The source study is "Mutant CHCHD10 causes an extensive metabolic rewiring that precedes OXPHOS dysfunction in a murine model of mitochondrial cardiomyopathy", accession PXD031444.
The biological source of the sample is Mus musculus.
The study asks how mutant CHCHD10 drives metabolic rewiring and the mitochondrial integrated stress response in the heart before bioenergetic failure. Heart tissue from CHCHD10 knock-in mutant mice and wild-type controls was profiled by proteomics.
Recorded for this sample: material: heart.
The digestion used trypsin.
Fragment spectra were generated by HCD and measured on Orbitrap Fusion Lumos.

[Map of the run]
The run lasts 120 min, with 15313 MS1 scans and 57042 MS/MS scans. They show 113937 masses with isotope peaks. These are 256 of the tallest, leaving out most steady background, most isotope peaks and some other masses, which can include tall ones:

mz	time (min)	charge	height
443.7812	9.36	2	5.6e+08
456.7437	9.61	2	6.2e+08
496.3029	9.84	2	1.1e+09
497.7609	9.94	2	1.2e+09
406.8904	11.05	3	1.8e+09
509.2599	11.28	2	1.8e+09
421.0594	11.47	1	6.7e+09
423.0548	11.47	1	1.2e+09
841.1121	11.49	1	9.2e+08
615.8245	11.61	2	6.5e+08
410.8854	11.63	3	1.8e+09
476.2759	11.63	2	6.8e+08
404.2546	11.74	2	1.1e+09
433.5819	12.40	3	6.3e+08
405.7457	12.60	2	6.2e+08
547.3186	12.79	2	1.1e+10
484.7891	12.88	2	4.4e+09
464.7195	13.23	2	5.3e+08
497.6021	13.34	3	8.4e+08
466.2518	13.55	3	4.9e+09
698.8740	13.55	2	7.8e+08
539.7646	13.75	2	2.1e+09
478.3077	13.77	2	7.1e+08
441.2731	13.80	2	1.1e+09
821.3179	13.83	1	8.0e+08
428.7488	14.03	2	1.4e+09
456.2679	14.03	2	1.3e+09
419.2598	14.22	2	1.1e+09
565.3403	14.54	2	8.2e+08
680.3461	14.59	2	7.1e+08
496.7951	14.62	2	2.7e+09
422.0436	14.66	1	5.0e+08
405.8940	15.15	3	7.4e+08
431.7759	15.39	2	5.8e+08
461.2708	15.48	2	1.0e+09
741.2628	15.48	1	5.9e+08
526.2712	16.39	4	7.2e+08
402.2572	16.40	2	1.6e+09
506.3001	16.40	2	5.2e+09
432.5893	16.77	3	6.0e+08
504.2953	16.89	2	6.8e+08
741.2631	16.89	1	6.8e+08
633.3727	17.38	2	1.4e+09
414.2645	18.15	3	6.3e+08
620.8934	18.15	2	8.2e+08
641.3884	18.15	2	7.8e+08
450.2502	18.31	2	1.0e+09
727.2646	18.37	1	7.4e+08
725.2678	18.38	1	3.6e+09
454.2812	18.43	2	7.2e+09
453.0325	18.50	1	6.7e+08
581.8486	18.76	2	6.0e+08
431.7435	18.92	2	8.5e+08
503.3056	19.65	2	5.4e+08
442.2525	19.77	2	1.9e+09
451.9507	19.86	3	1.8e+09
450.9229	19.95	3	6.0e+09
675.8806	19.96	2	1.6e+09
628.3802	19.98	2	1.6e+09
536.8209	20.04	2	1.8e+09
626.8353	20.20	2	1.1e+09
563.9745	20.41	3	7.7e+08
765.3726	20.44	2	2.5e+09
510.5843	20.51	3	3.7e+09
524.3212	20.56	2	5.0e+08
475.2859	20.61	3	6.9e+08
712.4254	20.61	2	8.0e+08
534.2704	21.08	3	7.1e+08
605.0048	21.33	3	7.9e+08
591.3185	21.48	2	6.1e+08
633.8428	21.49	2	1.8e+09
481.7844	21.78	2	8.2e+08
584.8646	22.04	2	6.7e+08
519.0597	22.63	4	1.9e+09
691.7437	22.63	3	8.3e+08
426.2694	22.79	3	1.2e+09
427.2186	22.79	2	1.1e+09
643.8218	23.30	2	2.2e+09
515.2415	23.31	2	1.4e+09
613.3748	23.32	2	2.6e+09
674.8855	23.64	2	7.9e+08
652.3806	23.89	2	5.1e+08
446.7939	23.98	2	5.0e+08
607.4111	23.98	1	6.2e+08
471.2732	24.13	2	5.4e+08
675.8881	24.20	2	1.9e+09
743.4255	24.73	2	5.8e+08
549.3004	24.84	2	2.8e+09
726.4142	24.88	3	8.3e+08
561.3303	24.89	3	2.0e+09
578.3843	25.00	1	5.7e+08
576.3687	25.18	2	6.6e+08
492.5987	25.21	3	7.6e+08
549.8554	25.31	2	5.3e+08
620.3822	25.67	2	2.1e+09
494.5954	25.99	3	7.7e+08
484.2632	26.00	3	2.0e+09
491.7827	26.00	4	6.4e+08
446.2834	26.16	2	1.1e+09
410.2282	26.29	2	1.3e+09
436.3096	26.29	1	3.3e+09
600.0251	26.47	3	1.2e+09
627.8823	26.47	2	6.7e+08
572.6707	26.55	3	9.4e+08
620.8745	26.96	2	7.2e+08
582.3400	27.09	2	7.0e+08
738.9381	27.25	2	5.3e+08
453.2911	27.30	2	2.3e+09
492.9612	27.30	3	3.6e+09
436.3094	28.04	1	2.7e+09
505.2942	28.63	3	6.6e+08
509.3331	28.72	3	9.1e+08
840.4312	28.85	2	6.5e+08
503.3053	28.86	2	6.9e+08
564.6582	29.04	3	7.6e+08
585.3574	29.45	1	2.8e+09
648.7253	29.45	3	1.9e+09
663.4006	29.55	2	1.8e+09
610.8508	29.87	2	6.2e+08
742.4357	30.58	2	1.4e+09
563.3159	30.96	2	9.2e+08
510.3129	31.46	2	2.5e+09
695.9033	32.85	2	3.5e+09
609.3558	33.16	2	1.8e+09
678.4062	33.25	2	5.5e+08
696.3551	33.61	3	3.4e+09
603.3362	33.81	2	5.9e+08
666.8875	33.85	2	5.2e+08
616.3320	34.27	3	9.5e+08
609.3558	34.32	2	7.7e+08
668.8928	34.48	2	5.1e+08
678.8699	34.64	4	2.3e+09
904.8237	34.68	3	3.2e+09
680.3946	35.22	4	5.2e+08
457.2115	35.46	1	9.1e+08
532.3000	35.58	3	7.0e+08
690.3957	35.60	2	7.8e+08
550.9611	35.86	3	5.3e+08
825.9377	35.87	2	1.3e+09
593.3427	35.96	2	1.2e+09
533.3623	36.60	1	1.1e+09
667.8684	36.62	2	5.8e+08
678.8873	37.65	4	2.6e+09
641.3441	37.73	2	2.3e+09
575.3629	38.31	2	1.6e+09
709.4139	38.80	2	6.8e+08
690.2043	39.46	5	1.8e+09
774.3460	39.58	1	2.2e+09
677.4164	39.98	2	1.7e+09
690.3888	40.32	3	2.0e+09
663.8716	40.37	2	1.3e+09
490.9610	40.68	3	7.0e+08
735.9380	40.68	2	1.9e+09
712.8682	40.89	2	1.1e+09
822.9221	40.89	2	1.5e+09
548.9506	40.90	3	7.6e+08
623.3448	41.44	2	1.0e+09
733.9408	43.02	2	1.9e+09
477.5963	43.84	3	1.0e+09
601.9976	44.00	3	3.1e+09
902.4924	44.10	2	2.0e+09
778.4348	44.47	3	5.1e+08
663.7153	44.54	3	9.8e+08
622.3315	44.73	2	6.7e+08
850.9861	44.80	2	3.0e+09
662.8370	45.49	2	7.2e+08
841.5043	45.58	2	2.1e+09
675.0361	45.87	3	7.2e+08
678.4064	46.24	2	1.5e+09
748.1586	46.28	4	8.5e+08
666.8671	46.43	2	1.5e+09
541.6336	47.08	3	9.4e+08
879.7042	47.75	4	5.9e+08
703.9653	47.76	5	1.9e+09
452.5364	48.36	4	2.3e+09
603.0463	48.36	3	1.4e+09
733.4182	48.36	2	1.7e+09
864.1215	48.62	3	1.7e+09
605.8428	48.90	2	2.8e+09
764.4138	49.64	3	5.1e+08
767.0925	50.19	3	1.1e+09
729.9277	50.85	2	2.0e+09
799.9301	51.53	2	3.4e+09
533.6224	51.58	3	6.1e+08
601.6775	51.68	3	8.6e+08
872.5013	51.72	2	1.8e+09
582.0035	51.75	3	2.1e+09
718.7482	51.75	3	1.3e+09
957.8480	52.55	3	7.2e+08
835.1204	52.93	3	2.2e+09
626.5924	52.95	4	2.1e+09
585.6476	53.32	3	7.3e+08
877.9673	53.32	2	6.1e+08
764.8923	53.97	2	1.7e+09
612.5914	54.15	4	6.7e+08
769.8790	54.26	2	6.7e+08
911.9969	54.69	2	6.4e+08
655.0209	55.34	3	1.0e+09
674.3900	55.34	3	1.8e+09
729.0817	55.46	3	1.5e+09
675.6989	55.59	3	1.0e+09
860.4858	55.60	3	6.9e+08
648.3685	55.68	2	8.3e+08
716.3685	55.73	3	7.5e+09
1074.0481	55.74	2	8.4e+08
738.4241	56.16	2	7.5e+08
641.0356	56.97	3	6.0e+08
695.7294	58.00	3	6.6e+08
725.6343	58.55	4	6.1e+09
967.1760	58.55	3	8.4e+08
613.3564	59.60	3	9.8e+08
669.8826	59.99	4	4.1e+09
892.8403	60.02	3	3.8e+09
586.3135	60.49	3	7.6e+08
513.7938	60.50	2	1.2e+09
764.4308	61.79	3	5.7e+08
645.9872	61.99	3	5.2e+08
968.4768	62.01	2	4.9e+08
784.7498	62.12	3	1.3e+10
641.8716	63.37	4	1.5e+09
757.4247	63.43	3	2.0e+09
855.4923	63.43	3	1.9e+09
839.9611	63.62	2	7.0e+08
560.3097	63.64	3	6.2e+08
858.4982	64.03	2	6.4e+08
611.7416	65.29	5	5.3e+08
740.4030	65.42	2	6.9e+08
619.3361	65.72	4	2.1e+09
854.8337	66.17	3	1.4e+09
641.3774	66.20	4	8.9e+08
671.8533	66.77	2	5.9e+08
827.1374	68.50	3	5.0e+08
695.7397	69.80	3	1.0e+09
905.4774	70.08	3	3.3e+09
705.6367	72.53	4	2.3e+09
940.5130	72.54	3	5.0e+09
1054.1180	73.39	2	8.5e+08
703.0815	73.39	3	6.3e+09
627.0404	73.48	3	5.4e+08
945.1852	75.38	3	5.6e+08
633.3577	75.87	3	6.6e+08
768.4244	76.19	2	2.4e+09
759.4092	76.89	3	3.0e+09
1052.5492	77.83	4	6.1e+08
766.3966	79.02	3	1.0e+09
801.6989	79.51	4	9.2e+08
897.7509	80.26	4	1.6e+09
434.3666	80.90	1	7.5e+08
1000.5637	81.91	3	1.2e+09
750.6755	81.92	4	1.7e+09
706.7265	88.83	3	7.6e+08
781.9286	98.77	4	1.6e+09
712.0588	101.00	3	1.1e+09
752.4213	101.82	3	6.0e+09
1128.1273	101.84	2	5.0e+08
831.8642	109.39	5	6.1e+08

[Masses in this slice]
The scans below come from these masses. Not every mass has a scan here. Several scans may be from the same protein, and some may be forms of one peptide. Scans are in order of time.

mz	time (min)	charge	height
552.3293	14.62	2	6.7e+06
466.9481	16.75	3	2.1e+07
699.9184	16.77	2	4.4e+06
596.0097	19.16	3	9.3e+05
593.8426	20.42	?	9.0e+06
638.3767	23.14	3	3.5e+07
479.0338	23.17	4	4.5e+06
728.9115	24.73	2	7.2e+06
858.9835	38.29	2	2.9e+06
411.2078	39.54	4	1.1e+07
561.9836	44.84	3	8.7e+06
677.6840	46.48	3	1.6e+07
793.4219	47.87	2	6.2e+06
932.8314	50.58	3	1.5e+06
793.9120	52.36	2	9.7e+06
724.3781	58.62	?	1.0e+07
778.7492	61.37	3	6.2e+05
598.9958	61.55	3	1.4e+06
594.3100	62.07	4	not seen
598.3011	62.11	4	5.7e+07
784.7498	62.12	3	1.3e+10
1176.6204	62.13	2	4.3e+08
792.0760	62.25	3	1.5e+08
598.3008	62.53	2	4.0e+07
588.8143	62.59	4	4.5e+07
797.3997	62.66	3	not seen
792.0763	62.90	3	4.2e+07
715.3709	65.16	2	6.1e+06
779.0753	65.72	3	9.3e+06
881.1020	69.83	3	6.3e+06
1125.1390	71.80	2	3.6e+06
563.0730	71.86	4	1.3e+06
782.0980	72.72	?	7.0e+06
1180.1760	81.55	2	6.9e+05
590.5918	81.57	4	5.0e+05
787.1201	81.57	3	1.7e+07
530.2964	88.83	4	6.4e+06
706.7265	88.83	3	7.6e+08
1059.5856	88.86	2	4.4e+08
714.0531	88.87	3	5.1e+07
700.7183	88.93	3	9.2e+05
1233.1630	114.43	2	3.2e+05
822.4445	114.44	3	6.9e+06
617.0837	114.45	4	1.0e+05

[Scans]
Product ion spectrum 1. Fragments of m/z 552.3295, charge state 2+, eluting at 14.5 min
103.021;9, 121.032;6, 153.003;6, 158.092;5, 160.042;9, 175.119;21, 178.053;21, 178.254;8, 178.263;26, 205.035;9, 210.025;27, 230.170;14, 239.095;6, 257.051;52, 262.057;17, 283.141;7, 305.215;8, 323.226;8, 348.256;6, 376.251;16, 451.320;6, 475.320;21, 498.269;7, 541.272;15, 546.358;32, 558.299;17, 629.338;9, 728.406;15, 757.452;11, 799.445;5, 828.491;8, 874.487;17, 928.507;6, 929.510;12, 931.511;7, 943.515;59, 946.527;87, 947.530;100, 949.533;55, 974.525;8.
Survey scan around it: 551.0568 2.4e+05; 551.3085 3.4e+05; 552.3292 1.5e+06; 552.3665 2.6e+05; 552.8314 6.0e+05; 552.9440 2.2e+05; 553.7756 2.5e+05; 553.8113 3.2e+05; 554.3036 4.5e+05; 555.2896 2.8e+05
Interpreted peaks:
158.092: y1-NH3
175.119: y1
283.141: int(APGG)
305.215: cleaved tag
348.256: a1
376.251: b1
475.320: b2
541.272: y6-NH3
546.358: b3
558.299: y6
629.338: y7
728.406: y8
757.452: b6
828.491: b7
What it could be: {"(tmtpro)-AVAPGGATR": "90%"}
Protein: E3 ubiquitin-protein ligase UBR4 (Ubr4, A2AN08)

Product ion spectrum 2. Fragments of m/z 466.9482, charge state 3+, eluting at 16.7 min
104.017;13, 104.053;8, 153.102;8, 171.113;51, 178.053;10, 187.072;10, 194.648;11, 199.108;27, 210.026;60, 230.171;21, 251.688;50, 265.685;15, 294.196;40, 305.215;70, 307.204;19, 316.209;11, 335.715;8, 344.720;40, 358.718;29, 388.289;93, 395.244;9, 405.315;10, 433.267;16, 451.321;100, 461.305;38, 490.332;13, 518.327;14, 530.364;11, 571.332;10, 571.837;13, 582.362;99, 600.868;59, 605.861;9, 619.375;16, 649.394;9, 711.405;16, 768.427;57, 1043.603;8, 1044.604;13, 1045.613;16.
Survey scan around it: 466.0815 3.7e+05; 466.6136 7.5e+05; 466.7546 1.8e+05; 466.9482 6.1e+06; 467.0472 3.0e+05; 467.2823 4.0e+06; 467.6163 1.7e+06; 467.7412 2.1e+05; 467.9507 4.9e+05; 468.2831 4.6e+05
Interpreted peaks:
104.053: immonium M
171.113: a2
187.072: int(GE)
199.108: b2
305.215: cleaved tag
307.204: b3-H2O++
316.209: b3++
335.715: b4-H2O++
344.720: b4++
433.267: y6+++
451.321: y1
490.332: int(K(tmtpro)G)
530.364: int(PK(tmtpro))
582.362: y2
600.868: y5++
619.375: int(K(tmtpro)GE)
649.394: y6++
711.405: y3
768.427: y4
What it could be: {"TPK(tmtpro)GEMK(tmtpro)": "99%"}
Protein: Myosin light chain 3 (Myl3, P09542)

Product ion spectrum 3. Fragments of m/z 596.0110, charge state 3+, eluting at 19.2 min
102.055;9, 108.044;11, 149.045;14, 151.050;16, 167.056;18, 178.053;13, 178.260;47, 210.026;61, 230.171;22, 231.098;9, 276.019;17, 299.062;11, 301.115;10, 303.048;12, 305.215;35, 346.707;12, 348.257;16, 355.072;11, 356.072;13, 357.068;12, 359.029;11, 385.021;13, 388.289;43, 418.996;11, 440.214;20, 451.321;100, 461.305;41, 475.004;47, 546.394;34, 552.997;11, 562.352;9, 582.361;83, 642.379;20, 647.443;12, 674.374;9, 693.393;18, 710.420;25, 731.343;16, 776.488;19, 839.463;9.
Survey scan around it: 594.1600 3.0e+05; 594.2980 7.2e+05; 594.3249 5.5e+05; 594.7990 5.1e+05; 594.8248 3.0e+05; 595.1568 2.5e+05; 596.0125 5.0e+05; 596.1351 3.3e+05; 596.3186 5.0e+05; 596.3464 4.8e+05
Interpreted peaks:
102.055: immonium E
301.115: int(EGN)
305.215: cleaved tag
451.321: y1
546.394: b2
582.361: y2
647.443: b3
693.393: y3-NH3
710.420: y3
776.488: b4
839.463: y4
What it could be: {"LK(tmtpro)TEGNEQMK(tmtpro)": "90%"}
Protein: Small glutamine-rich tetratricopeptide repeat-containing protein alpha (Sgta, Q8BJU0)

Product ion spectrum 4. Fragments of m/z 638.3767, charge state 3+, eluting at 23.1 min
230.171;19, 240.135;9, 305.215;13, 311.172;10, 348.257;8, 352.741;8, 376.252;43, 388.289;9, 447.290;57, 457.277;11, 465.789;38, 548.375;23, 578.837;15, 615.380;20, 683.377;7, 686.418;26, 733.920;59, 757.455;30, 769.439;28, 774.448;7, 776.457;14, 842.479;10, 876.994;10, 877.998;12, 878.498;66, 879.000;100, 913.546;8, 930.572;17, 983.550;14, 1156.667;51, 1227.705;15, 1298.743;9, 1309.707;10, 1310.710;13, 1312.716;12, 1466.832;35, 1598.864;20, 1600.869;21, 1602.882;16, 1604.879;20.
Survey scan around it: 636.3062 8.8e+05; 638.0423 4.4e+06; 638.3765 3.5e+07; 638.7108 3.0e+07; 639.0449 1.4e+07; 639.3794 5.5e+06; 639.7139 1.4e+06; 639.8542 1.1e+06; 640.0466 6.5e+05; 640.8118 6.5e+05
Interpreted peaks:
240.135: int(APA)
305.215: cleaved tag
311.172: int(APAA)
348.257: a1
352.741: y3++
376.252: b1
447.290: b2
457.277: y5-NH3++
465.789: y5++
548.375: y2
578.837: y7++
615.380: b4
683.377: b11++
686.418: b5
733.920: y11++
757.455: b6
769.439: y12++
913.546: y5-NH3
930.572: y5
983.550: b8
1156.667: y7
1227.705: y8
1298.743: y9
1466.832: y11
What it could be: {"(tmtpro)-AAPAAAPEPERPK(tmtpro)": "99%"}
Protein: Myosin light chain 3 (Myl3, P09542)

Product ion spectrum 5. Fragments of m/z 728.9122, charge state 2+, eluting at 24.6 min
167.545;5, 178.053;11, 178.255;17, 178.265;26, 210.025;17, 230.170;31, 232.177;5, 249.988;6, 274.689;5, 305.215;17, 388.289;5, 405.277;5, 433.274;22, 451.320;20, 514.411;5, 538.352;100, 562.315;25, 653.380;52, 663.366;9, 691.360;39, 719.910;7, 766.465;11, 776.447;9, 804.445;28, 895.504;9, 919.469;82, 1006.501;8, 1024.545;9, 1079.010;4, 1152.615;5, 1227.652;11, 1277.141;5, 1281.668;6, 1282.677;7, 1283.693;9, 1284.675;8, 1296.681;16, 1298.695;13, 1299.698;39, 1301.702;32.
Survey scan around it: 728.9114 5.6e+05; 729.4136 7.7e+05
Interpreted peaks:
305.215: cleaved tag
405.277: a1
433.274: b1
451.320: y1
538.352: y2
562.315: b2
653.380: y3
663.366: a3
691.360: b3
719.910: precursor-H2O++
766.465: y4
776.447: a4
804.445: b4
895.504: y5
919.469: b5
1006.501: b6
1024.545: y6
What it could be: {"(tmtpro)-QEELN(deam)SK(tmtpro)": "99%"}
Protein: Myosin light chain 3 (Myl3, P09542)

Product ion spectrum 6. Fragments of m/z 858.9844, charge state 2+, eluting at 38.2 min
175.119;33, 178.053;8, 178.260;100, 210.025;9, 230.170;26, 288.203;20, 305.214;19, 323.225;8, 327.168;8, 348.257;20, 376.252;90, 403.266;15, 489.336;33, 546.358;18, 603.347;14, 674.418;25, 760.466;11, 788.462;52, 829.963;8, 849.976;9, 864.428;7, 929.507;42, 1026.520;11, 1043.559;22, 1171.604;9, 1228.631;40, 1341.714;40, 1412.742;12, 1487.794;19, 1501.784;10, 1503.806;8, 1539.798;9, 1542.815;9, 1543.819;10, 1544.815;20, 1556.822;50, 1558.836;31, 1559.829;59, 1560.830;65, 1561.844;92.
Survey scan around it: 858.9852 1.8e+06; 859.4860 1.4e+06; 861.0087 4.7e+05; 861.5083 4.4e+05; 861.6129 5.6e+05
Interpreted peaks: no ion series assigned
What it could be: no reliable match

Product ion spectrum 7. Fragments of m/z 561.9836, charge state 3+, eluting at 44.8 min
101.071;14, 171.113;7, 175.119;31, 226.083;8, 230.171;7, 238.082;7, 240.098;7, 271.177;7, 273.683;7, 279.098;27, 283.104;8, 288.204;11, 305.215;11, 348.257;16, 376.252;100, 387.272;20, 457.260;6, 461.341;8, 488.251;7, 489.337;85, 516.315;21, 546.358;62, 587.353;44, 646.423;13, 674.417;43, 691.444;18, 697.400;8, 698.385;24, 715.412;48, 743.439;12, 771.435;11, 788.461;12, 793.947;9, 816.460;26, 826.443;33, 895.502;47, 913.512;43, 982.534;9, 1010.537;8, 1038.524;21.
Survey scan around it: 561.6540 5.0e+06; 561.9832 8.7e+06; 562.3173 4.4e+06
Interpreted peaks:
101.071: immonium Q
171.113: int(LG)
175.119: y1
226.083: int(QN(-nh3))
271.177: y2-NH3
283.104: int(GQN(-nh3))
288.204: y2
305.215: cleaved tag
348.257: a1
376.252: b1
387.272: y3
457.260: y8++
461.341: a2
489.337: b2
516.315: y4
546.358: b3
587.353: y5
646.423: a4
674.417: b4
697.400: y6-H2O
698.385: y6-NH3
715.412: y6
743.439: a5
771.435: b5
816.460: y7
895.502: y8-H2O
913.512: y8
1010.537: y9
What it could be: {"(tmtpro)-ALGQN(-nh3)PTQAEVLR": "90%"}
Protein: Myosin light chain 3 (Myl3, P09542)

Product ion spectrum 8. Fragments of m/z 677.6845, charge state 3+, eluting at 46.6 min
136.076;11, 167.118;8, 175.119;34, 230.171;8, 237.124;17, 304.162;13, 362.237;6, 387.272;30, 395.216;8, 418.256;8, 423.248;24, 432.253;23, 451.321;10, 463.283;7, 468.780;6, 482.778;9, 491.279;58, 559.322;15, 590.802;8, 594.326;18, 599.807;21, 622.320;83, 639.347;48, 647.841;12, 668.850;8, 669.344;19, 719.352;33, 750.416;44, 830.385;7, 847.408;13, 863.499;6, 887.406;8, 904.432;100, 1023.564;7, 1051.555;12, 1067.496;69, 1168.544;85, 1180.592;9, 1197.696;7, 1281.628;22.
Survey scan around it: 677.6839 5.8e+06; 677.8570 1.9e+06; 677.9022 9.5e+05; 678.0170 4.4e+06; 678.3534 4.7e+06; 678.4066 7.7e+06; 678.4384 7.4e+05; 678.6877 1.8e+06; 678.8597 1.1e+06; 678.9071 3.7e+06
Interpreted peaks:
136.076: immonium Y
175.119: y1
387.272: y3
423.248: b5-H2O++
432.253: b5++
482.778: b6++
559.322: y5
647.841: b9-H2O++
719.352: y6
750.416: b4
830.385: y7-NH3
847.408: y7
863.499: b5
887.406: y8-NH3
904.432: y8
1067.496: y9
1168.544: y10
1281.628: y11
What it could be: {"GEMK(tmtpro)ITYGQC(cam)GDVLR": "99%"}
Protein: Myosin light chain 3 (Myl3, P09542) (or a close relative)

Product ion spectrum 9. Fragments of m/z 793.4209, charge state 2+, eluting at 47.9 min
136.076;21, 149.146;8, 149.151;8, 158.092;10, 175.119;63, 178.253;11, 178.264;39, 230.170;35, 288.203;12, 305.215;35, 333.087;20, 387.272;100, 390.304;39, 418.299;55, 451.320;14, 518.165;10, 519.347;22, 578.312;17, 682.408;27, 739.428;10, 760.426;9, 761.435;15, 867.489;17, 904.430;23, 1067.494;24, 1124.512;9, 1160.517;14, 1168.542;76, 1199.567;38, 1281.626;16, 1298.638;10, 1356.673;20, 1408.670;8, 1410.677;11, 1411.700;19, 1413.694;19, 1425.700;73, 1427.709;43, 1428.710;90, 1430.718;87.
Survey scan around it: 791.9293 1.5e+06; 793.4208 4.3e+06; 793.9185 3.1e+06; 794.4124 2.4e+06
Against scan 8, the neutral mass is about 445.20 Da lighter. Recurring here: that scan's y1, y3, y8, y9 and y10. Shifted by that mass: that scan's b5 to 418.299 (b1 here).
Interpreted peaks:
136.076: immonium Y
158.092: y1-NH3
175.119: y1
288.203: y2
305.215: cleaved tag
333.087: int(C(cam)GD)
387.272: y3
390.304: a1
418.299: b1
519.347: b2
682.408: b3
739.428: b4
867.489: b5
904.430: y8
1067.494: y9
1168.542: y10
1199.567: b8
1298.638: b9
What it could be: {"(tmtpro)-ITYGQC(cam)GDVLR": "99%"}
Protein: Myosin light chain 3 (Myl3, P09542) (or a close relative)

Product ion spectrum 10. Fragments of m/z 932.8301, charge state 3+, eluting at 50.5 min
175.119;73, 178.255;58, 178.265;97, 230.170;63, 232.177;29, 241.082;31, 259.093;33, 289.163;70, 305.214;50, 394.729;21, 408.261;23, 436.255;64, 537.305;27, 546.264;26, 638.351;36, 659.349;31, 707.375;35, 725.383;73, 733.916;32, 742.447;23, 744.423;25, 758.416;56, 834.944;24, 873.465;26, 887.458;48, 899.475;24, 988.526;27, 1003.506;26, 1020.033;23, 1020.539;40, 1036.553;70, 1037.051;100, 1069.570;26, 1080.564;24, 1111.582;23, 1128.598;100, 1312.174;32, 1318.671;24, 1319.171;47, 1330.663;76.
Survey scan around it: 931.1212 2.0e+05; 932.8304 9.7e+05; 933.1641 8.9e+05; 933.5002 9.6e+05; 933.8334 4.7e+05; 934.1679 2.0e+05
Interpreted peaks:
175.119: y1
289.163: y2
305.214: cleaved tag
408.261: a1
436.255: b1
537.305: b2
546.264: y4
638.351: b3
659.349: y5
707.375: b4-H2O
725.383: b4
733.916: b8++
742.447: int(PPK(tmtpro)D)
758.416: y6
834.944: b10++
887.458: y7
1020.033: b13++
1020.539: b13++ isotope
1036.553: y15++
1037.051: y15++ isotope
1069.570: b14++
1111.582: y9-NH3
1128.598: y9
1330.663: y11
What it could be: {"(tmtpro)-MTTSPPK(tmtpro)DSDQLEVIQENR": "99%"}
Protein: E3 ubiquitin-protein ligase UBR4 (Ubr4, A2AN08)

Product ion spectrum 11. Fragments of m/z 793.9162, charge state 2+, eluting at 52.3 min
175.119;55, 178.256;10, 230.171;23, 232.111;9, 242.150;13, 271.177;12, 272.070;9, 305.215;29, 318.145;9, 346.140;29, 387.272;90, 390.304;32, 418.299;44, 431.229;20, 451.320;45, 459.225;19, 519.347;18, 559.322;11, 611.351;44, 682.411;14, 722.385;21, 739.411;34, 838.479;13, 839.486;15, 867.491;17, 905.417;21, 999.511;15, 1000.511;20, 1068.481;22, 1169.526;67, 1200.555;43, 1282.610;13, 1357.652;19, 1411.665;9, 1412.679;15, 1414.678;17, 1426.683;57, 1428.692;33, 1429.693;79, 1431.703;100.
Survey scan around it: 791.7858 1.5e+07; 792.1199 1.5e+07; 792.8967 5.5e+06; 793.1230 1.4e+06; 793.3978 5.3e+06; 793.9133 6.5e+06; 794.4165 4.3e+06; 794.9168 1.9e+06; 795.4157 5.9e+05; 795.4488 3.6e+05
Against scan 9, this peptide measures about 0.99 Da heavier. The peaks in common include scan 9's b1, b2, b3, y1 and y3. Moved by the same mass: that scan's b8 to 1200.555, y8 to 905.417, y9 to 1068.481, y10 to 1169.526.
Interpreted peaks:
175.119: y1
271.177: y2-NH3
305.215: cleaved tag
387.272: y3
390.304: a1
418.299: b1
519.347: b2
559.322: y5
682.411: b3
905.417: y8
1068.481: y9
1169.526: y10
1200.555: b8
What it could be: {"(tmtpro)-ITYGQ(deam)C(cam)GDVLR": "85%"}
Protein: Myosin light chain 3 (Myl3, P09542) (or a close relative)

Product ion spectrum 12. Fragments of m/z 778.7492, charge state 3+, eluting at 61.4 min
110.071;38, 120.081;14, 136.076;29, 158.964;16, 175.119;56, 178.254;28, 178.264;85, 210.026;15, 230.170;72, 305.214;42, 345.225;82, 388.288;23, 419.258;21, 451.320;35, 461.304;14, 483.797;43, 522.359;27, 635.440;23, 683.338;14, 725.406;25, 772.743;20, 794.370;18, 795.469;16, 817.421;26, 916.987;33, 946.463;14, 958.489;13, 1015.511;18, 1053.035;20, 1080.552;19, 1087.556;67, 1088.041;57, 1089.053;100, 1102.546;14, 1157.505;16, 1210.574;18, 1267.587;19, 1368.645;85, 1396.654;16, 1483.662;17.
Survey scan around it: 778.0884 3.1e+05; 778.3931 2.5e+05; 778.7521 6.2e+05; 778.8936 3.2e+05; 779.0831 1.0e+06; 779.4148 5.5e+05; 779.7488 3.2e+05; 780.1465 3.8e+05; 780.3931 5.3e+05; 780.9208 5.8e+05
Interpreted peaks:
120.081: immonium F
136.076: immonium Y
175.119: y1
305.214: cleaved tag
345.225: y3
419.258: b1
483.797: b3++
772.743: precursor-H2O+++
817.421: y7
946.463: y8
958.489: y14++
1015.511: b13-NH3++
1080.552: b14++
1210.574: y10
1267.587: y11
1368.645: y12
1483.662: y13
What it could be: {"(tmtpro)-NK(tmtpro)DTGTYED(-h2o)FVEGLR": "50%", "(tmtpro)-NK(tmtpro)DTGTYEDFVE(-h2o)GLR": "35%"}
Protein: Myosin light chain 3 (Myl3, P09542)

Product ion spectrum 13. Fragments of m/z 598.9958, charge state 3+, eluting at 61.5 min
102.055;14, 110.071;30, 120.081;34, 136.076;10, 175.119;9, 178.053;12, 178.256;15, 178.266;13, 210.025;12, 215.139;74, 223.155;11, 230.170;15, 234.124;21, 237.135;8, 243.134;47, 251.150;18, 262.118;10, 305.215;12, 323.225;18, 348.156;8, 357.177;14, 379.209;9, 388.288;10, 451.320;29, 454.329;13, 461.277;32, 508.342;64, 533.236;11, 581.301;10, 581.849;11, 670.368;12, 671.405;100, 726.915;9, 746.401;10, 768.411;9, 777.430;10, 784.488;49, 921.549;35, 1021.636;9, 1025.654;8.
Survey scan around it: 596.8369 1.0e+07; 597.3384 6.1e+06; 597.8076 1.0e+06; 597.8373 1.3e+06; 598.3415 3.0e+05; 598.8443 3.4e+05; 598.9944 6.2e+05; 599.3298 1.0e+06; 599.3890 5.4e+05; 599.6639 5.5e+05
Interpreted peaks:
102.055: immonium E
110.071: immonium H
120.081: immonium F
136.076: immonium Y
215.139: a2
223.155: int(HL-CO)
234.124: int(NF-CO)
237.135: int(VH)
243.134: b2
251.150: int(HL)
262.118: int(NF)
305.215: cleaved tag
348.156: int(FEA)
357.177: b3
379.209: int(AAVH)
451.320: y1
461.277: y5++
508.342: y2
581.849: y8++
671.405: y3
768.411: y11-NH3++
784.488: y4
921.549: y5
What it could be: {"LENFEAAVHLYGK(tmtpro)": "99%"}
Protein: Small glutamine-rich tetratricopeptide repeat-containing protein alpha (Sgta, Q8BJU0)

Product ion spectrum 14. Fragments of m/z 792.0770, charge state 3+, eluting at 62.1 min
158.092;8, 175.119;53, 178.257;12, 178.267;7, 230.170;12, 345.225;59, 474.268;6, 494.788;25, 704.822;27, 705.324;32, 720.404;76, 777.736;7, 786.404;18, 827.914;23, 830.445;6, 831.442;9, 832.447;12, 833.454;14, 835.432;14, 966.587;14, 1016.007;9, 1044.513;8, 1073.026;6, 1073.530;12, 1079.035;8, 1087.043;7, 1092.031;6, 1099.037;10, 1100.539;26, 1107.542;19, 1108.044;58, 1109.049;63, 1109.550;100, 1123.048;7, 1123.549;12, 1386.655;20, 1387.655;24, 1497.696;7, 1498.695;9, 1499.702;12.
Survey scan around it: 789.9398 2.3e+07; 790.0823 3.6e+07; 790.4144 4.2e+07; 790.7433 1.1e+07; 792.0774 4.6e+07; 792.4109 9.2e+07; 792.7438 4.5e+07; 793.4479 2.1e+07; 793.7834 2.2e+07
Interpreted peaks:
158.092: y1-NH3
175.119: y1
345.225: y3
474.268: y4
494.788: b3++
720.404: y6
786.404: precursor-NH3+++
827.914: b9++
835.432: y7
1386.655: y12
1387.655: y12 isotope
What it could be: {"(tmtpro)-NK(tmtpro)DTGTYEDFVEGLR + a sodium ion in place of a proton (+21.982 Da) (site open)": "40%"}
Protein: Myosin light chain 3 (Myl3, P09542), if the peptide is right

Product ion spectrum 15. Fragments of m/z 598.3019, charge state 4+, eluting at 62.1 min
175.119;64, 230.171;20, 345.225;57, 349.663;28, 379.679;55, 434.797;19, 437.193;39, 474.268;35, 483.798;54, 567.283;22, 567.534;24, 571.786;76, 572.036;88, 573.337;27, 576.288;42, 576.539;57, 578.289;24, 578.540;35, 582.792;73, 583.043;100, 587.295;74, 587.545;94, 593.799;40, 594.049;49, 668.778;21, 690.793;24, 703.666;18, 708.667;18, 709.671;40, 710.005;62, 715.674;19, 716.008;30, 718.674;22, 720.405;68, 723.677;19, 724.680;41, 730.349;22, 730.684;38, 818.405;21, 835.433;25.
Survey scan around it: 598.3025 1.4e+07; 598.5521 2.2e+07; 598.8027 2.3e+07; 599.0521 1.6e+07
Interpreted peaks:
175.119: y1
345.225: y3
437.193: y7++
474.268: y4
483.798: b3++
573.337: y5
593.799: precursor-H2O++++
594.049: precursor-NH3++++
720.405: y6
What it could be: {"(tmtpro)-NK(tmtpro)DTGTYEDFVEGLR with a calcium ion in place of two protons (+37.947 Da) (unlocalised)": "90%"}
Protein: Myosin light chain 3 (Myl3, P09542)

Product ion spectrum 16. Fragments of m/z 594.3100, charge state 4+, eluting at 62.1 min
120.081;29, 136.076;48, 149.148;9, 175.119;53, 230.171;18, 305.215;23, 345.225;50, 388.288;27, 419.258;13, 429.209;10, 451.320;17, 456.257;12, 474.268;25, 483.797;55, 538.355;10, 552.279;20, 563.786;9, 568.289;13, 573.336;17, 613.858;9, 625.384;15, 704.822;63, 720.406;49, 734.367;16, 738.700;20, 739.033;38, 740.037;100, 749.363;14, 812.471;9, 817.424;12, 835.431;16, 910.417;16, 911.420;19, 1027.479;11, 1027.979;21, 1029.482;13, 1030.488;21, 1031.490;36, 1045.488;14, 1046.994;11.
Relative to scan 15, this peptide measures about 15.97 Da lighter. Recurring here: scan 15's b3++, y1, y3, y4, y5 and y6. Moved by the same mass, divided by the ion's charge: that scan's y7++ to 429.209.
Interpreted peaks:
120.081: immonium F
136.076: immonium Y
175.119: y1
305.215: cleaved tag
345.225: y3
419.258: b1
429.209: y7++
456.257: y4-H2O
474.268: y4
483.797: b3++
573.336: y5
704.822: y12++
720.406: y6
What it could be: {"(tmtpro)-NK(tmtpro)DTGTYEDFVEGLR plus a sodium ion in place of a proton (+21.982 Da), site not determined": "90%"}
Protein: Myosin light chain 3 (Myl3, P09542)

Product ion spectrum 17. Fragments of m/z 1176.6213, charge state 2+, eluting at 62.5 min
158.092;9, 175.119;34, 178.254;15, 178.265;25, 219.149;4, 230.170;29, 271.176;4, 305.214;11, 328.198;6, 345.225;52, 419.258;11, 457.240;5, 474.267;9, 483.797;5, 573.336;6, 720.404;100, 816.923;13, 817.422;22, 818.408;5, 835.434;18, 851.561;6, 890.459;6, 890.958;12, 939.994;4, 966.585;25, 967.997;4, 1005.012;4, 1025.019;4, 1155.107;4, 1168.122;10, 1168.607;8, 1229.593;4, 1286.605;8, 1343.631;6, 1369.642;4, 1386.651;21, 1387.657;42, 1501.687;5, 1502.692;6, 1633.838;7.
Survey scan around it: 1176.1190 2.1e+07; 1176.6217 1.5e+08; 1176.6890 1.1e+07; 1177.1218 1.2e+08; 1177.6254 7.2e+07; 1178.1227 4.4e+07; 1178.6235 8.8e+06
Relative to scan 16, the neutral mass is about 21.98 Da lighter. The peaks in common include scan 16's b1, y1, y3, y4, y5 and y6.
Interpreted peaks:
158.092: y1-NH3
175.119: y1
271.176: y2-NH3
305.214: cleaved tag
328.198: y3-NH3
345.225: y3
419.258: b1
457.240: y4-NH3
474.267: y4
573.336: y5
720.404: y6
816.923: b9++
817.422: y7-H2O
818.408: y7-NH3
835.434: y7
851.561: b2
890.459: b10++
939.994: b11++
966.585: b3
1386.651: y12
1501.687: y13
1502.692: y13 isotope
What it could be: {"(tmtpro)-NK(tmtpro)DTGTYEDFVEGLR": "99%"}
Protein: Myosin light chain 3 (Myl3, P09542)

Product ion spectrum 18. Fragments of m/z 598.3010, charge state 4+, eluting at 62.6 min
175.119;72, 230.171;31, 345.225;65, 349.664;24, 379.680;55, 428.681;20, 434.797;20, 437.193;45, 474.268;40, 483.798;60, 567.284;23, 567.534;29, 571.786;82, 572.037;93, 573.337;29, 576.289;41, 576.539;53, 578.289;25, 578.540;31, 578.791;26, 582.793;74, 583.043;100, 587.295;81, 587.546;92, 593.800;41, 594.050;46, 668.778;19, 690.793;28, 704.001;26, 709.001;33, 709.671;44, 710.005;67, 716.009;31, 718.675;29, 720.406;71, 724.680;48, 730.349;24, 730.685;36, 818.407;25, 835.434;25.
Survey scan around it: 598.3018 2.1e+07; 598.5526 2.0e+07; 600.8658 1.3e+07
The same precursor as scan 15. Shared peaks include scan 15's b3++, y1, y3, y4, y5, y6 and y7++.
Interpreted peaks:
175.119: y1
345.225: y3
428.681: y7-NH3++
437.193: y7++
474.268: y4
483.798: b3++
573.337: y5
593.800: precursor-H2O++++
594.050: precursor-NH3++++
720.406: y6
What it could be: {"(tmtpro)-NK(tmtpro)DTGTYEDFVEGLR with a calcium ion in place of two protons (+37.947 Da); the site is not settled": "90%"}
Protein: Myosin light chain 3 (Myl3, P09542)

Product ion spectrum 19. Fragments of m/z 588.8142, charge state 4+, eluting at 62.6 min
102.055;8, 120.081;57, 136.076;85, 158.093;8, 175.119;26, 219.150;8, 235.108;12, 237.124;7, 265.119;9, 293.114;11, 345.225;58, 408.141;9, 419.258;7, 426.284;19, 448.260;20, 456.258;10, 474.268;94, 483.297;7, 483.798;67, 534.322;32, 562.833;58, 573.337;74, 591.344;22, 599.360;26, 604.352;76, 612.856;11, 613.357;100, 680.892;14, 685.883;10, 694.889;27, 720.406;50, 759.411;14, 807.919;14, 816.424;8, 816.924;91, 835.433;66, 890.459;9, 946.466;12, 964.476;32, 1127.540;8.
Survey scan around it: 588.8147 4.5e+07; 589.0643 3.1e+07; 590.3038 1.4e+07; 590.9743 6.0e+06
The same neutral mass as scan 17, at another charge and at about the same time. The peaks in common include scan 17's b9++, b10++, y1, y3, y4, y5, y6 and y7.
Interpreted peaks:
102.055: immonium E
120.081: immonium F
136.076: immonium Y
158.093: y1-NH3
175.119: y1
237.124: int(TY-CO)
265.119: int(TY)
293.114: int(YE)
345.225: y3
408.141: int(YED)
419.258: b1
426.284: b2++
456.258: y4-H2O
474.268: y4
483.798: b3++
534.322: b4++
562.833: b5++
573.337: y5
604.352: b6-H2O++
613.357: b6++
685.883: b7-H2O++
694.889: b7++
720.406: y6
759.411: b8++
807.919: b9-H2O++
816.924: b9++
835.433: y7
890.459: b10++
946.466: y8-H2O
964.476: y8
1127.540: y9
What it could be: {"(tmtpro)-NK(tmtpro)DTGTYEDFVEGLR": "99%"}
Protein: Myosin light chain 3 (Myl3, P09542)

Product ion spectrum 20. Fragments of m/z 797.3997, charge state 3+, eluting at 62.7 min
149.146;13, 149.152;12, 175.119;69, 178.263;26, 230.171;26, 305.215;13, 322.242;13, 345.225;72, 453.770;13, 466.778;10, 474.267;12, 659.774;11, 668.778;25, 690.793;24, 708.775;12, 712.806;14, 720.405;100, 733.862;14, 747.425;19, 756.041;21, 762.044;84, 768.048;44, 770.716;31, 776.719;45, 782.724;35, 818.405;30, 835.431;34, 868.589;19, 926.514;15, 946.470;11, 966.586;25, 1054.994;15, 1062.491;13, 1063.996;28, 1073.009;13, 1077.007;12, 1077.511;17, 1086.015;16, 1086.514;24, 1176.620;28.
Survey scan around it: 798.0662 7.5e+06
Interpreted peaks:
175.119: y1
305.215: cleaved tag
345.225: y3
474.267: y4
712.806: y12++
720.405: y6
966.586: b3
What it could be: {"(tmtpro)-NK(tmtpro)DTGTYEDFVEGLR plus a calcium ion in place of two protons (+37.947 Da), site not determined": "40%"}
Protein: Myosin light chain 3 (Myl3, P09542), if the peptide is right

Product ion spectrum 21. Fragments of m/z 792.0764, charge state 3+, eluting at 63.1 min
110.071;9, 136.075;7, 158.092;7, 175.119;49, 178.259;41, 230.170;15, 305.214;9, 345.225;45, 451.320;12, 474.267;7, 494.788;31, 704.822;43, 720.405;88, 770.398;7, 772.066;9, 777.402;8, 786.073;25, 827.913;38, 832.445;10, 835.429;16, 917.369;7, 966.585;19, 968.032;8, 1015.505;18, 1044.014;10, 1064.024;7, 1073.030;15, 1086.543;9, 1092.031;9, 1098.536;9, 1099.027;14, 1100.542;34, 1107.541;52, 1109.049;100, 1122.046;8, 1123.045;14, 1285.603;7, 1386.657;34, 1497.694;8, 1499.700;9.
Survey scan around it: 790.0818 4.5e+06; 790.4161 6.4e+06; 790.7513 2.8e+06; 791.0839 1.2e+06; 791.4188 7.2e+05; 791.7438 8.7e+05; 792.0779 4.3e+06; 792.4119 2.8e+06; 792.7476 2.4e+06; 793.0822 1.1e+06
Same neutral mass as scan 16, at another charge. A modification may sit on another residue here, which would move the fragments between the two sites. Shared peaks include scan 16's y1, y3, y4 and y6.
Interpreted peaks:
136.075: immonium Y
158.092: y1-NH3
175.119: y1
305.214: cleaved tag
345.225: y3
474.267: y4
494.788: b3++
720.405: y6
770.398: b8++
786.073: precursor-H2O+++
827.913: b9++
835.429: y7
1015.505: b12++
1044.014: b13++
1285.603: y11
1386.657: y12
What it could be: {"(tmtpro)-NK(tmtpro)DTGTYEDFVEGLR with a sodium ion in place of a proton (+21.982 Da) (unlocalised)": "90%"}
Protein: Myosin light chain 3 (Myl3, P09542)

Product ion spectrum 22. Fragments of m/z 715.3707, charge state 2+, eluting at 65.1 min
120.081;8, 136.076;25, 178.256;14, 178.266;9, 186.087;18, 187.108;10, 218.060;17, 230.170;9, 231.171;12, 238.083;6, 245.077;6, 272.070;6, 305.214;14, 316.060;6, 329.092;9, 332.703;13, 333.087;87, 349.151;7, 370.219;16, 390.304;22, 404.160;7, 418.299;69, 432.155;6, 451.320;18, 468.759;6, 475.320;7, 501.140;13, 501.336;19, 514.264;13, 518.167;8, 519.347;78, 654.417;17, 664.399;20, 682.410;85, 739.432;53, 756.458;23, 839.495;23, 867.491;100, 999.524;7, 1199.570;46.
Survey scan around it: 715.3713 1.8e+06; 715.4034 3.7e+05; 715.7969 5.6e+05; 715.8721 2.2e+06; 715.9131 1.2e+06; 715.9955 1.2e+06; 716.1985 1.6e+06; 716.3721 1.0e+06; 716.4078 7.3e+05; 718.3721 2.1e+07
Relative to scan 9, this peptide measures about 156.10 Da lighter. Recurring here: scan 9's b1, b2, b3, b4, b5 and b8. Shifted by that mass: scan 9's y3 to 231.171 (y2 here).
Interpreted peaks:
136.076: immonium Y
186.087: int(GQ)
218.060: int(C(cam)G)
231.171: y2
305.214: cleaved tag
333.087: int(C(cam)GD)
349.151: int(YGQ)
390.304: a1
418.299: b1
432.155: int(C(cam)GDV)
501.336: b2-H2O
519.347: b2
654.417: a3
664.399: b3-H2O
682.410: b3
739.432: b4
839.495: a5
867.491: b5
1199.570: b8
What it could be: {"(tmtpro)-ITYGQC(cam)GDVL": "99%"}
Protein: Myosin light chain 3 (Myl3, P09542) (or a close relative)

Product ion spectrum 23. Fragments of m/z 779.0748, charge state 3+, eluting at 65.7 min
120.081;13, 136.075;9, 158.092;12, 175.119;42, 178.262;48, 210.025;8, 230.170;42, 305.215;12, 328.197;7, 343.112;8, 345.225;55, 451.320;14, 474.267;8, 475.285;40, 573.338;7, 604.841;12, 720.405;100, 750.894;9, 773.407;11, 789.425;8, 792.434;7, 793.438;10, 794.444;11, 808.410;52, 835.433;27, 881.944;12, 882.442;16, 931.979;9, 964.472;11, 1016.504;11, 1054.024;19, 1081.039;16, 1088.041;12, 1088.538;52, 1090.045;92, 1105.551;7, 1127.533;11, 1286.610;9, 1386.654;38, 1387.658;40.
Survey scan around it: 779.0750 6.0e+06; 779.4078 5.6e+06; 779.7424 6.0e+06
Against scan 19, the neutral mass is about 17.03 Da lighter. Shared peaks include that scan's y1, y3, y4, y5, y6, y7, y8 and y9. Shifted by that mass, divided by the ion's charge: that scan's b3++ to 475.285, b6++ to 604.841, b8++ to 750.894, b9++ to 808.410, b10++ to 881.944.
Interpreted peaks:
120.081: immonium F
136.075: immonium Y
158.092: y1-NH3
175.119: y1
305.215: cleaved tag
328.197: y3-NH3
345.225: y3
474.267: y4
475.285: b3++
573.338: y5
604.841: b6++
720.405: y6
750.894: b8++
808.410: b9++
835.433: y7
881.944: b10++
882.442: b10++ isotope
964.472: y8
1127.533: y9
1386.654: y12
1387.658: y12 isotope
What it could be: {"(tmtpro)-N(-nh3)K(tmtpro)DTGTYEDFVEGLR": "75%"}
Protein: Myosin light chain 3 (Myl3, P09542), if the peptide is right

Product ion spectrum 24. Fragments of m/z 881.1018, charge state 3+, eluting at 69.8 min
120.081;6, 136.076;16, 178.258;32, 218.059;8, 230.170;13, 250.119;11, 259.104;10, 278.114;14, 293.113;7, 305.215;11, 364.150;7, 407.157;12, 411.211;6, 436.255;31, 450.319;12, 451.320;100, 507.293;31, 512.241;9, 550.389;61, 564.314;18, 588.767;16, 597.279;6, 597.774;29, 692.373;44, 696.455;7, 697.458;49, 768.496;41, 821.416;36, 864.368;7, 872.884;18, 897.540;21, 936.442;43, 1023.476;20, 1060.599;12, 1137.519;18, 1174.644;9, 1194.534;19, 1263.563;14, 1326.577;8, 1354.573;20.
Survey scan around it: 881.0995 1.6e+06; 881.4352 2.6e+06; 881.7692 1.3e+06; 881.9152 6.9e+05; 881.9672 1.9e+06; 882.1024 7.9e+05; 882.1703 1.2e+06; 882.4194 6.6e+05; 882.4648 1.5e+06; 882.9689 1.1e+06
Interpreted peaks:
120.081: immonium F
136.076: immonium Y
218.059: int(GC(cam))
250.119: int(NY-CO)
259.104: int(SNG)
278.114: int(NY)
293.113: int(YE)
305.215: cleaved tag
364.150: int(YEA)
407.157: int(NYE)
436.255: b1
451.320: y1
507.293: b2
550.389: y2
564.314: b3
692.373: b4
697.458: y3
768.496: y4
821.416: b5
897.540: y5
936.442: b6
1023.476: b7
1060.599: y6
1137.519: b8
1174.644: y7
1194.534: b9
1326.577: a10
1354.573: b10
What it could be: {"(tmtpro)-MAGQEDSNGC(cam)INYEAFVK(tmtpro)": "99%"}
Protein: Myosin light chain 3 (Myl3, P09542)

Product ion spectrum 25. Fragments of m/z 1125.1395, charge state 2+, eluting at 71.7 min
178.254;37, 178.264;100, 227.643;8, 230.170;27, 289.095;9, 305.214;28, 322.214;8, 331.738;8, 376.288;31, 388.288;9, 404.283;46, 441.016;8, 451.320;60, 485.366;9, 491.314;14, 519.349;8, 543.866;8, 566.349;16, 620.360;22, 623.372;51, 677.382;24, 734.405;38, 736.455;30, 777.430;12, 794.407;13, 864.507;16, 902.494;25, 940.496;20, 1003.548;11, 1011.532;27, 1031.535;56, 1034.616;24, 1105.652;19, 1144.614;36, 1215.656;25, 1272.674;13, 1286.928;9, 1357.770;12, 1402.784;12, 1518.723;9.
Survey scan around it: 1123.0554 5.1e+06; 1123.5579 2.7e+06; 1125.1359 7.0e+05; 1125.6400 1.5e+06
Interpreted peaks:
305.214: cleaved tag
376.288: a1
404.283: b1
451.320: y1
491.314: b2
566.349: y2
620.360: b3
623.372: y3
677.382: b4
734.405: b5
736.455: y4
864.507: y5
902.494: b7
1031.535: b8
1034.616: y7
1105.652: y8
1144.614: b9
1215.656: b10
1272.674: b11
What it could be: {"(tmtpro)-VSEGGPAEIAGLQIGDK(tmtpro)": "99%"}
Protein: Tax1-binding protein 3 (Tax1bp3, Q9DBG9)

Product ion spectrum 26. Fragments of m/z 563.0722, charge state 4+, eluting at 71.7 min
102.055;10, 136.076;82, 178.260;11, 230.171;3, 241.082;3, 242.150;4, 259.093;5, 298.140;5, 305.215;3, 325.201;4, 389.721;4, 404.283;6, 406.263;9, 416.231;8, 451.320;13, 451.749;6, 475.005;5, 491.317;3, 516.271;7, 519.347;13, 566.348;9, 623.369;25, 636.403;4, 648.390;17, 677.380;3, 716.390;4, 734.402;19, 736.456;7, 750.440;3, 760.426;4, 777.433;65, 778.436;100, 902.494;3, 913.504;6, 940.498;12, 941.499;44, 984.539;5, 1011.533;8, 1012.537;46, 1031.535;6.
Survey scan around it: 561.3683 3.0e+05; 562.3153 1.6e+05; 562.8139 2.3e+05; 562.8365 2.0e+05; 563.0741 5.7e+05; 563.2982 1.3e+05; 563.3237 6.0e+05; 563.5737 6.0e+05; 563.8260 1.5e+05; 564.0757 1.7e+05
The same neutral mass as scan 25, at another charge and at about the same time. Shared peaks include scan 25's b4, b5, b7, b8, y1, y2, y3 and y4.
Interpreted peaks:
102.055: immonium E
242.150: int(IAG)
298.140: int(PAE)
305.215: cleaved tag
404.283: b1
451.320: y1
491.317: b2
566.348: y2
623.369: y3
677.380: b4
716.390: b5-H2O
734.402: b5
736.456: y4
778.436: y13-NH3++
902.494: b7
1031.535: b8
What it could be: {"(tmtpro)-VSEGGPAEIAGLQIGDK(tmtpro)": "99%"}
Protein: Tax1-binding protein 3 (Tax1bp3, Q9DBG9)

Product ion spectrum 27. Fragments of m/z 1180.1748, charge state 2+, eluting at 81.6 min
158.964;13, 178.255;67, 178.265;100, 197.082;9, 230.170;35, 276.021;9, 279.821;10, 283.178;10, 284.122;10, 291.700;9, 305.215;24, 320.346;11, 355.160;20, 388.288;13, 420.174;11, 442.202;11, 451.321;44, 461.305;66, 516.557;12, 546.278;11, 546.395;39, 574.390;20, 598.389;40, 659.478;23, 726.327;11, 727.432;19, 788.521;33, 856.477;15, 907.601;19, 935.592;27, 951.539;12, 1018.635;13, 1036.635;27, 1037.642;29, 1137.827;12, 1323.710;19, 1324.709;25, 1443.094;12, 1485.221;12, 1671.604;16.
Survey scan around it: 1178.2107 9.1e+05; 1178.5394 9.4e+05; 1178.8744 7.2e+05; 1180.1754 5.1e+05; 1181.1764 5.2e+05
Interpreted peaks:
305.215: cleaved tag
355.160: int(PEQ)
451.321: y1
546.395: b2
598.389: y2
659.478: b3
726.327: int(PEQIEE)
727.432: y3
788.521: b4
856.477: y4
907.601: a5
935.592: b5
951.539: y5-H2O
1018.635: b6-H2O
1036.635: b6
1037.642: b6 isotope
1323.710: y8
1324.709: y8 isotope
What it could be: {"IK(tmtpro)IEFTPEQIEEFK(tmtpro)": "99%"}
Protein: Myosin light chain 3 (Myl3, P09542)

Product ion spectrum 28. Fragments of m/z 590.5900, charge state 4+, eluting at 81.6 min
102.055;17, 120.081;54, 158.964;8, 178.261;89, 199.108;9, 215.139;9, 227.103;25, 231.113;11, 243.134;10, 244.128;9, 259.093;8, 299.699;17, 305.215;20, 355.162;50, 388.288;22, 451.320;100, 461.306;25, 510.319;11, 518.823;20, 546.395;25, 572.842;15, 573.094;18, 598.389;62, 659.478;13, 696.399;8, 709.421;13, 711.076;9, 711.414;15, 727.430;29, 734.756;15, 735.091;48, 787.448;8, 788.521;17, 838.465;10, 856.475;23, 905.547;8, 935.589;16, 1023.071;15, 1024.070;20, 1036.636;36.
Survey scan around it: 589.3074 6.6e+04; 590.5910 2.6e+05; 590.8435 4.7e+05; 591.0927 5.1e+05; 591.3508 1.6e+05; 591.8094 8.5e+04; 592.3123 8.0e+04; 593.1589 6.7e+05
Same neutral mass as scan 27, in a different charge state and at about the same time. Recurring here: that scan's b3, b4, b5, b6, y1, y2, y3 and y4.
Interpreted peaks:
102.055: immonium E
120.081: immonium F
199.108: int(TP)
215.139: int(IE-CO)
227.103: int(PE)
243.134: int(IE)
259.093: int(EE)
299.699: y2++
305.215: cleaved tag
355.162: int(PEQ)
451.320: y1
518.823: b6++
546.395: b2
598.389: y2
659.478: b3
709.421: y3-H2O
727.430: y3
788.521: b4
838.465: y4-H2O
856.475: y4
935.589: b5
1036.636: b6
What it could be: {"IK(tmtpro)IEFTPEQIEEFK(tmtpro)": "99%"}
Protein: Myosin light chain 3 (Myl3, P09542)

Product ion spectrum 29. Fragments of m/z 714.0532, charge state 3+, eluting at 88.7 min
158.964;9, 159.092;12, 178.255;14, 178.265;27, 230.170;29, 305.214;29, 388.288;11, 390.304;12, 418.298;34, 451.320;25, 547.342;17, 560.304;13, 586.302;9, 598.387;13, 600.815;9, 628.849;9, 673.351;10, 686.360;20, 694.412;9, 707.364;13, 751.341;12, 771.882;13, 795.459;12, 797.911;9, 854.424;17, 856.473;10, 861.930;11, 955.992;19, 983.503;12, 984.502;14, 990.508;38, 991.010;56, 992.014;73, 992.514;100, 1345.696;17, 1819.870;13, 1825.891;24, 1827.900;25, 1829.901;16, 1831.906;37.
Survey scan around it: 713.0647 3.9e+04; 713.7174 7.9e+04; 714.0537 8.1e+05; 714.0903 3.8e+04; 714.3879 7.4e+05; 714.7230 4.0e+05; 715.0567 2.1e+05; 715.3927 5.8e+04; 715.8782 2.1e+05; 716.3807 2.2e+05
Compared with scan 28, the neutral mass is about 219.19 Da lighter. The peaks in common include scan 28's y1, y2 and y4.
Interpreted peaks:
305.214: cleaved tag
390.304: a1
418.298: b1
451.320: y1
547.342: b2
598.387: y2
673.351: y8++
694.412: b3
795.459: b4
856.473: y4
861.930: y11++
1345.696: y8
What it could be: {"(tmtpro)-IEFTPEQIEEFK(tmtpro) with a sodium ion in place of a proton (+21.982 Da); the site is not settled": "90%"}
Protein: Myosin light chain 3 (Myl3, P09542)

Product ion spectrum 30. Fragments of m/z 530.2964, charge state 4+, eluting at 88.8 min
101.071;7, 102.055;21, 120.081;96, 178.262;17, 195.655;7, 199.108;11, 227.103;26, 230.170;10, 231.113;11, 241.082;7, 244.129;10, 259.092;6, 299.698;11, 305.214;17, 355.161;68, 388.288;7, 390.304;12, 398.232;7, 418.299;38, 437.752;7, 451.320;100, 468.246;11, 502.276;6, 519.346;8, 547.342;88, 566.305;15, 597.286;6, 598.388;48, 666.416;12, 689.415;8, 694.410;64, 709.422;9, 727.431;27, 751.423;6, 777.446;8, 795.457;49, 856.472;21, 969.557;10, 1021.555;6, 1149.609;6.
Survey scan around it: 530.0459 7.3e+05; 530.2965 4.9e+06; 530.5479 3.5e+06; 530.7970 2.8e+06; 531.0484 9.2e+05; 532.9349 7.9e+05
Compared with scan 29, this peptide measures about 21.98 Da lighter. The peaks in common include that scan's b1, b2, b3, b4, y1, y2 and y4.
Interpreted peaks:
101.071: immonium Q
102.055: immonium E
120.081: immonium F
199.108: int(TP)
227.103: int(PE)
241.082: int(EE-H2O)
259.092: int(EE)
299.698: y2++
305.214: cleaved tag
355.161: int(PEQ)
390.304: a1
418.299: b1
451.320: y1
468.246: int(PEQI)
519.346: a2
547.342: b2
597.286: int(PEQIE)
598.388: y2
666.416: a3
694.410: b3
709.422: y3-H2O
727.431: y3
777.446: b4-H2O
795.457: b4
856.472: y4
969.557: y5
1021.555: b6
1149.609: b7
What it could be: {"(tmtpro)-IEFTPEQIEEFK(tmtpro)": "99%"}
Protein: Myosin light chain 3 (Myl3, P09542)

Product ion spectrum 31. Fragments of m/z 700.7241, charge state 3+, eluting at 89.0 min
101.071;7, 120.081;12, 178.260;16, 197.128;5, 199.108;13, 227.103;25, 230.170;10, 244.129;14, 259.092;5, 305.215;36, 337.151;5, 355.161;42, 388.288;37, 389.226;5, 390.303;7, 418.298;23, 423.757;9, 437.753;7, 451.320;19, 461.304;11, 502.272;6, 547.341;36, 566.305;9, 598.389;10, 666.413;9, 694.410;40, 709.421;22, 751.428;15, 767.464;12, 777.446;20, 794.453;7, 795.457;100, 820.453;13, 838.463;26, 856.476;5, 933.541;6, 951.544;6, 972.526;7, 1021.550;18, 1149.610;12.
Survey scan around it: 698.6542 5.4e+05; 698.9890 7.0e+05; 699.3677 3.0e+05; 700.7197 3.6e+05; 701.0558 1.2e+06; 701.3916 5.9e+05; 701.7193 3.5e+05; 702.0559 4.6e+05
Interpreted peaks: no ion series assigned
What it could be: no confident match

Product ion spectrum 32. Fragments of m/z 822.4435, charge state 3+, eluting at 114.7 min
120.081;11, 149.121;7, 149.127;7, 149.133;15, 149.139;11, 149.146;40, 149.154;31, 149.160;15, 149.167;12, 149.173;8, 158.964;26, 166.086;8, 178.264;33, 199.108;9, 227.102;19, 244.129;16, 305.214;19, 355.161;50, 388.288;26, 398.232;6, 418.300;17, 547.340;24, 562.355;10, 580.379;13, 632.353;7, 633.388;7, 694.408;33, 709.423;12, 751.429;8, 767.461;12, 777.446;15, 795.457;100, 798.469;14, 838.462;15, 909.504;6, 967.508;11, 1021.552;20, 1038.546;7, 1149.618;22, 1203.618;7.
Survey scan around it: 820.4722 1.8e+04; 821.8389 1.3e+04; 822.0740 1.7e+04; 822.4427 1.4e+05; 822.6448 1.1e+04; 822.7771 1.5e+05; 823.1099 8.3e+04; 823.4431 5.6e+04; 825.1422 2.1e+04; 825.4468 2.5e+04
Against scan 30, this peptide measures about 347.15 Da heavier. Shared peaks include that scan's b1, b2, b3, b4, b6 and b7. Moved by the same mass: scan 30's y1 to 798.469 (y4 here), y4 to 1203.618 (y7 here).
Interpreted peaks:
120.081: immonium F
166.086: y1
305.214: cleaved tag
355.161: int(PEQ)
418.300: b1
547.340: b2
633.388: int(K(tmtpro)EA)
694.408: b3
709.423: int(EFK(tmtpro))
767.461: a4
777.446: b4-H2O
795.457: b4
798.469: y4
838.462: int(EEFK(tmtpro))
1021.552: b6
1149.618: b7
1203.618: y7
What it could be: {"(tmtpro)-IEFTPEQIEEFK(tmtpro)EAF": "99%"}
Protein: Myosin light chain 3 (Myl3, P09542)

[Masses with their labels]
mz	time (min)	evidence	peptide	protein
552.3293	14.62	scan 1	(tmtpro)-AVAPGGATR	Ubr4
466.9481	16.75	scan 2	TPK(tmtpro)GEMK(tmtpro)	Myl3
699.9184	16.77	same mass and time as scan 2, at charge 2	TPK(tmtpro)GEMK(tmtpro)	Myl3
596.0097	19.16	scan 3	LK(tmtpro)TEGNEQMK(tmtpro)	Sgta
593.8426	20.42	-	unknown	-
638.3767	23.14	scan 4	(tmtpro)-AAPAAAPEPERPK(tmtpro)	Myl3
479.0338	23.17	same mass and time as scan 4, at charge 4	(tmtpro)-AAPAAAPEPERPK(tmtpro)	Myl3
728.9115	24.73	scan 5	(tmtpro)-QEELN(deam)SK(tmtpro)	Myl3
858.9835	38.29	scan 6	unknown	-
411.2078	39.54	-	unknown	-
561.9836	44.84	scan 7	(tmtpro)-ALGQN(-nh3)PTQAEVLR	Myl3
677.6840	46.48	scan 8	GEMK(tmtpro)ITYGQC(cam)GDVLR	Myl3 (or a close relative)
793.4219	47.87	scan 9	(tmtpro)-ITYGQC(cam)GDVLR	Myl3 (or a close relative)
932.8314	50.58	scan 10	(tmtpro)-MTTSPPK(tmtpro)DSDQLEVIQENR	Ubr4
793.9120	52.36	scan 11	(tmtpro)-ITYGQ(deam)C(cam)GDVLR	Myl3 (or a close relative)
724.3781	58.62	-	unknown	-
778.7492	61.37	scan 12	(tmtpro)-NK(tmtpro)DTGTYED(-h2o)FVEGLR (site uncertain)	Myl3
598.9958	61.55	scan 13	LENFEAAVHLYGK(tmtpro)	Sgta
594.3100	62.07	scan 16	(tmtpro)-NK(tmtpro)DTGTYEDFVEGLR, carrying a sodium ion in place of a proton (+21.982 Da) at an undetermined site	Myl3
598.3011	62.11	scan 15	(tmtpro)-NK(tmtpro)DTGTYEDFVEGLR and a calcium ion in place of two protons (+37.947 Da), position not fixed by the fragments	Myl3
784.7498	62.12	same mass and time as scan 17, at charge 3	(tmtpro)-NK(tmtpro)DTGTYEDFVEGLR	Myl3
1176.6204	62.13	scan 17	(tmtpro)-NK(tmtpro)DTGTYEDFVEGLR	Myl3
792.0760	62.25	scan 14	(tmtpro)-NK(tmtpro)DTGTYEDFVEGLR with a sodium ion in place of a proton (+21.982 Da) (unlocalised) (only a guess)	Myl3, if the peptide is right
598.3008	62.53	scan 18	(tmtpro)-NK(tmtpro)DTGTYEDFVEGLR plus a calcium ion in place of two protons (+37.947 Da), site not determined	Myl3
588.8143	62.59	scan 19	(tmtpro)-NK(tmtpro)DTGTYEDFVEGLR	Myl3
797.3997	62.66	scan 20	(tmtpro)-NK(tmtpro)DTGTYEDFVEGLR + a calcium ion in place of two protons (+37.947 Da) (site open) (only a guess)	Myl3, if the peptide is right
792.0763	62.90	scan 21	(tmtpro)-NK(tmtpro)DTGTYEDFVEGLR and a sodium ion in place of a proton (+21.982 Da), position not fixed by the fragments	Myl3
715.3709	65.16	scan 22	(tmtpro)-ITYGQC(cam)GDVL	Myl3 (or a close relative)
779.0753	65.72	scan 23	(tmtpro)-N(-nh3)K(tmtpro)DTGTYEDFVEGLR (uncertain)	Myl3, if the peptide is right
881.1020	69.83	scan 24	(tmtpro)-MAGQEDSNGC(cam)INYEAFVK(tmtpro)	Myl3
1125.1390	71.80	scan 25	(tmtpro)-VSEGGPAEIAGLQIGDK(tmtpro)	Tax1bp3
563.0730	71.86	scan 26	(tmtpro)-VSEGGPAEIAGLQIGDK(tmtpro)	Tax1bp3
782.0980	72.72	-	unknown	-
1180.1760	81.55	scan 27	IK(tmtpro)IEFTPEQIEEFK(tmtpro)	Myl3
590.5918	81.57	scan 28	IK(tmtpro)IEFTPEQIEEFK(tmtpro)	Myl3
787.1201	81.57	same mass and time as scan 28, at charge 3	IK(tmtpro)IEFTPEQIEEFK(tmtpro)	Myl3
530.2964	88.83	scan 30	(tmtpro)-IEFTPEQIEEFK(tmtpro)	Myl3
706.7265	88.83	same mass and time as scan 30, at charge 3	(tmtpro)-IEFTPEQIEEFK(tmtpro)	Myl3
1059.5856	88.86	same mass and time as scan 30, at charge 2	(tmtpro)-IEFTPEQIEEFK(tmtpro)	Myl3
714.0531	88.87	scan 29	(tmtpro)-IEFTPEQIEEFK(tmtpro) with a sodium ion in place of a proton (+21.982 Da); the site is not settled	Myl3
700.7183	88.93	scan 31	unknown	-
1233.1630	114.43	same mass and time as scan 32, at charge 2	(tmtpro)-IEFTPEQIEEFK(tmtpro)EAF	Myl3
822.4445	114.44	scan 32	(tmtpro)-IEFTPEQIEEFK(tmtpro)EAF	Myl3
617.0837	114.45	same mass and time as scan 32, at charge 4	(tmtpro)-IEFTPEQIEEFK(tmtpro)EAF	Myl3

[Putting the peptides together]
- Scans 1 and 10: 2 peptides of E3 ubiquitin-protein ligase UBR4 (Ubr4, A2AN08). These scans cover residues 1470-1488 and 5067-5075 of its 5180 residues.
- Scans 2, 4, 5, 7, 8, 9, 11, 12, 15, 16, 17, 18, 19, 21, 22, 24, 27, 28, 29, 30 and 32: 12 peptides of Myosin light chain 3 (Myl3, P09542). These scans cover residues 30-42, 51-67, 73-103, 110-116, 133-147 and 182-199 of its 204 residues. 3 of the peptides could also come from a close relative. Scans 14, 20 and 23 may belong here too.
- Scans 3 and 13: 2 peptides of Small glutamine-rich tetratricopeptide repeat-containing protein alpha (Sgta, Q8BJU0). These scans cover residues 95-117 of its 315 residues.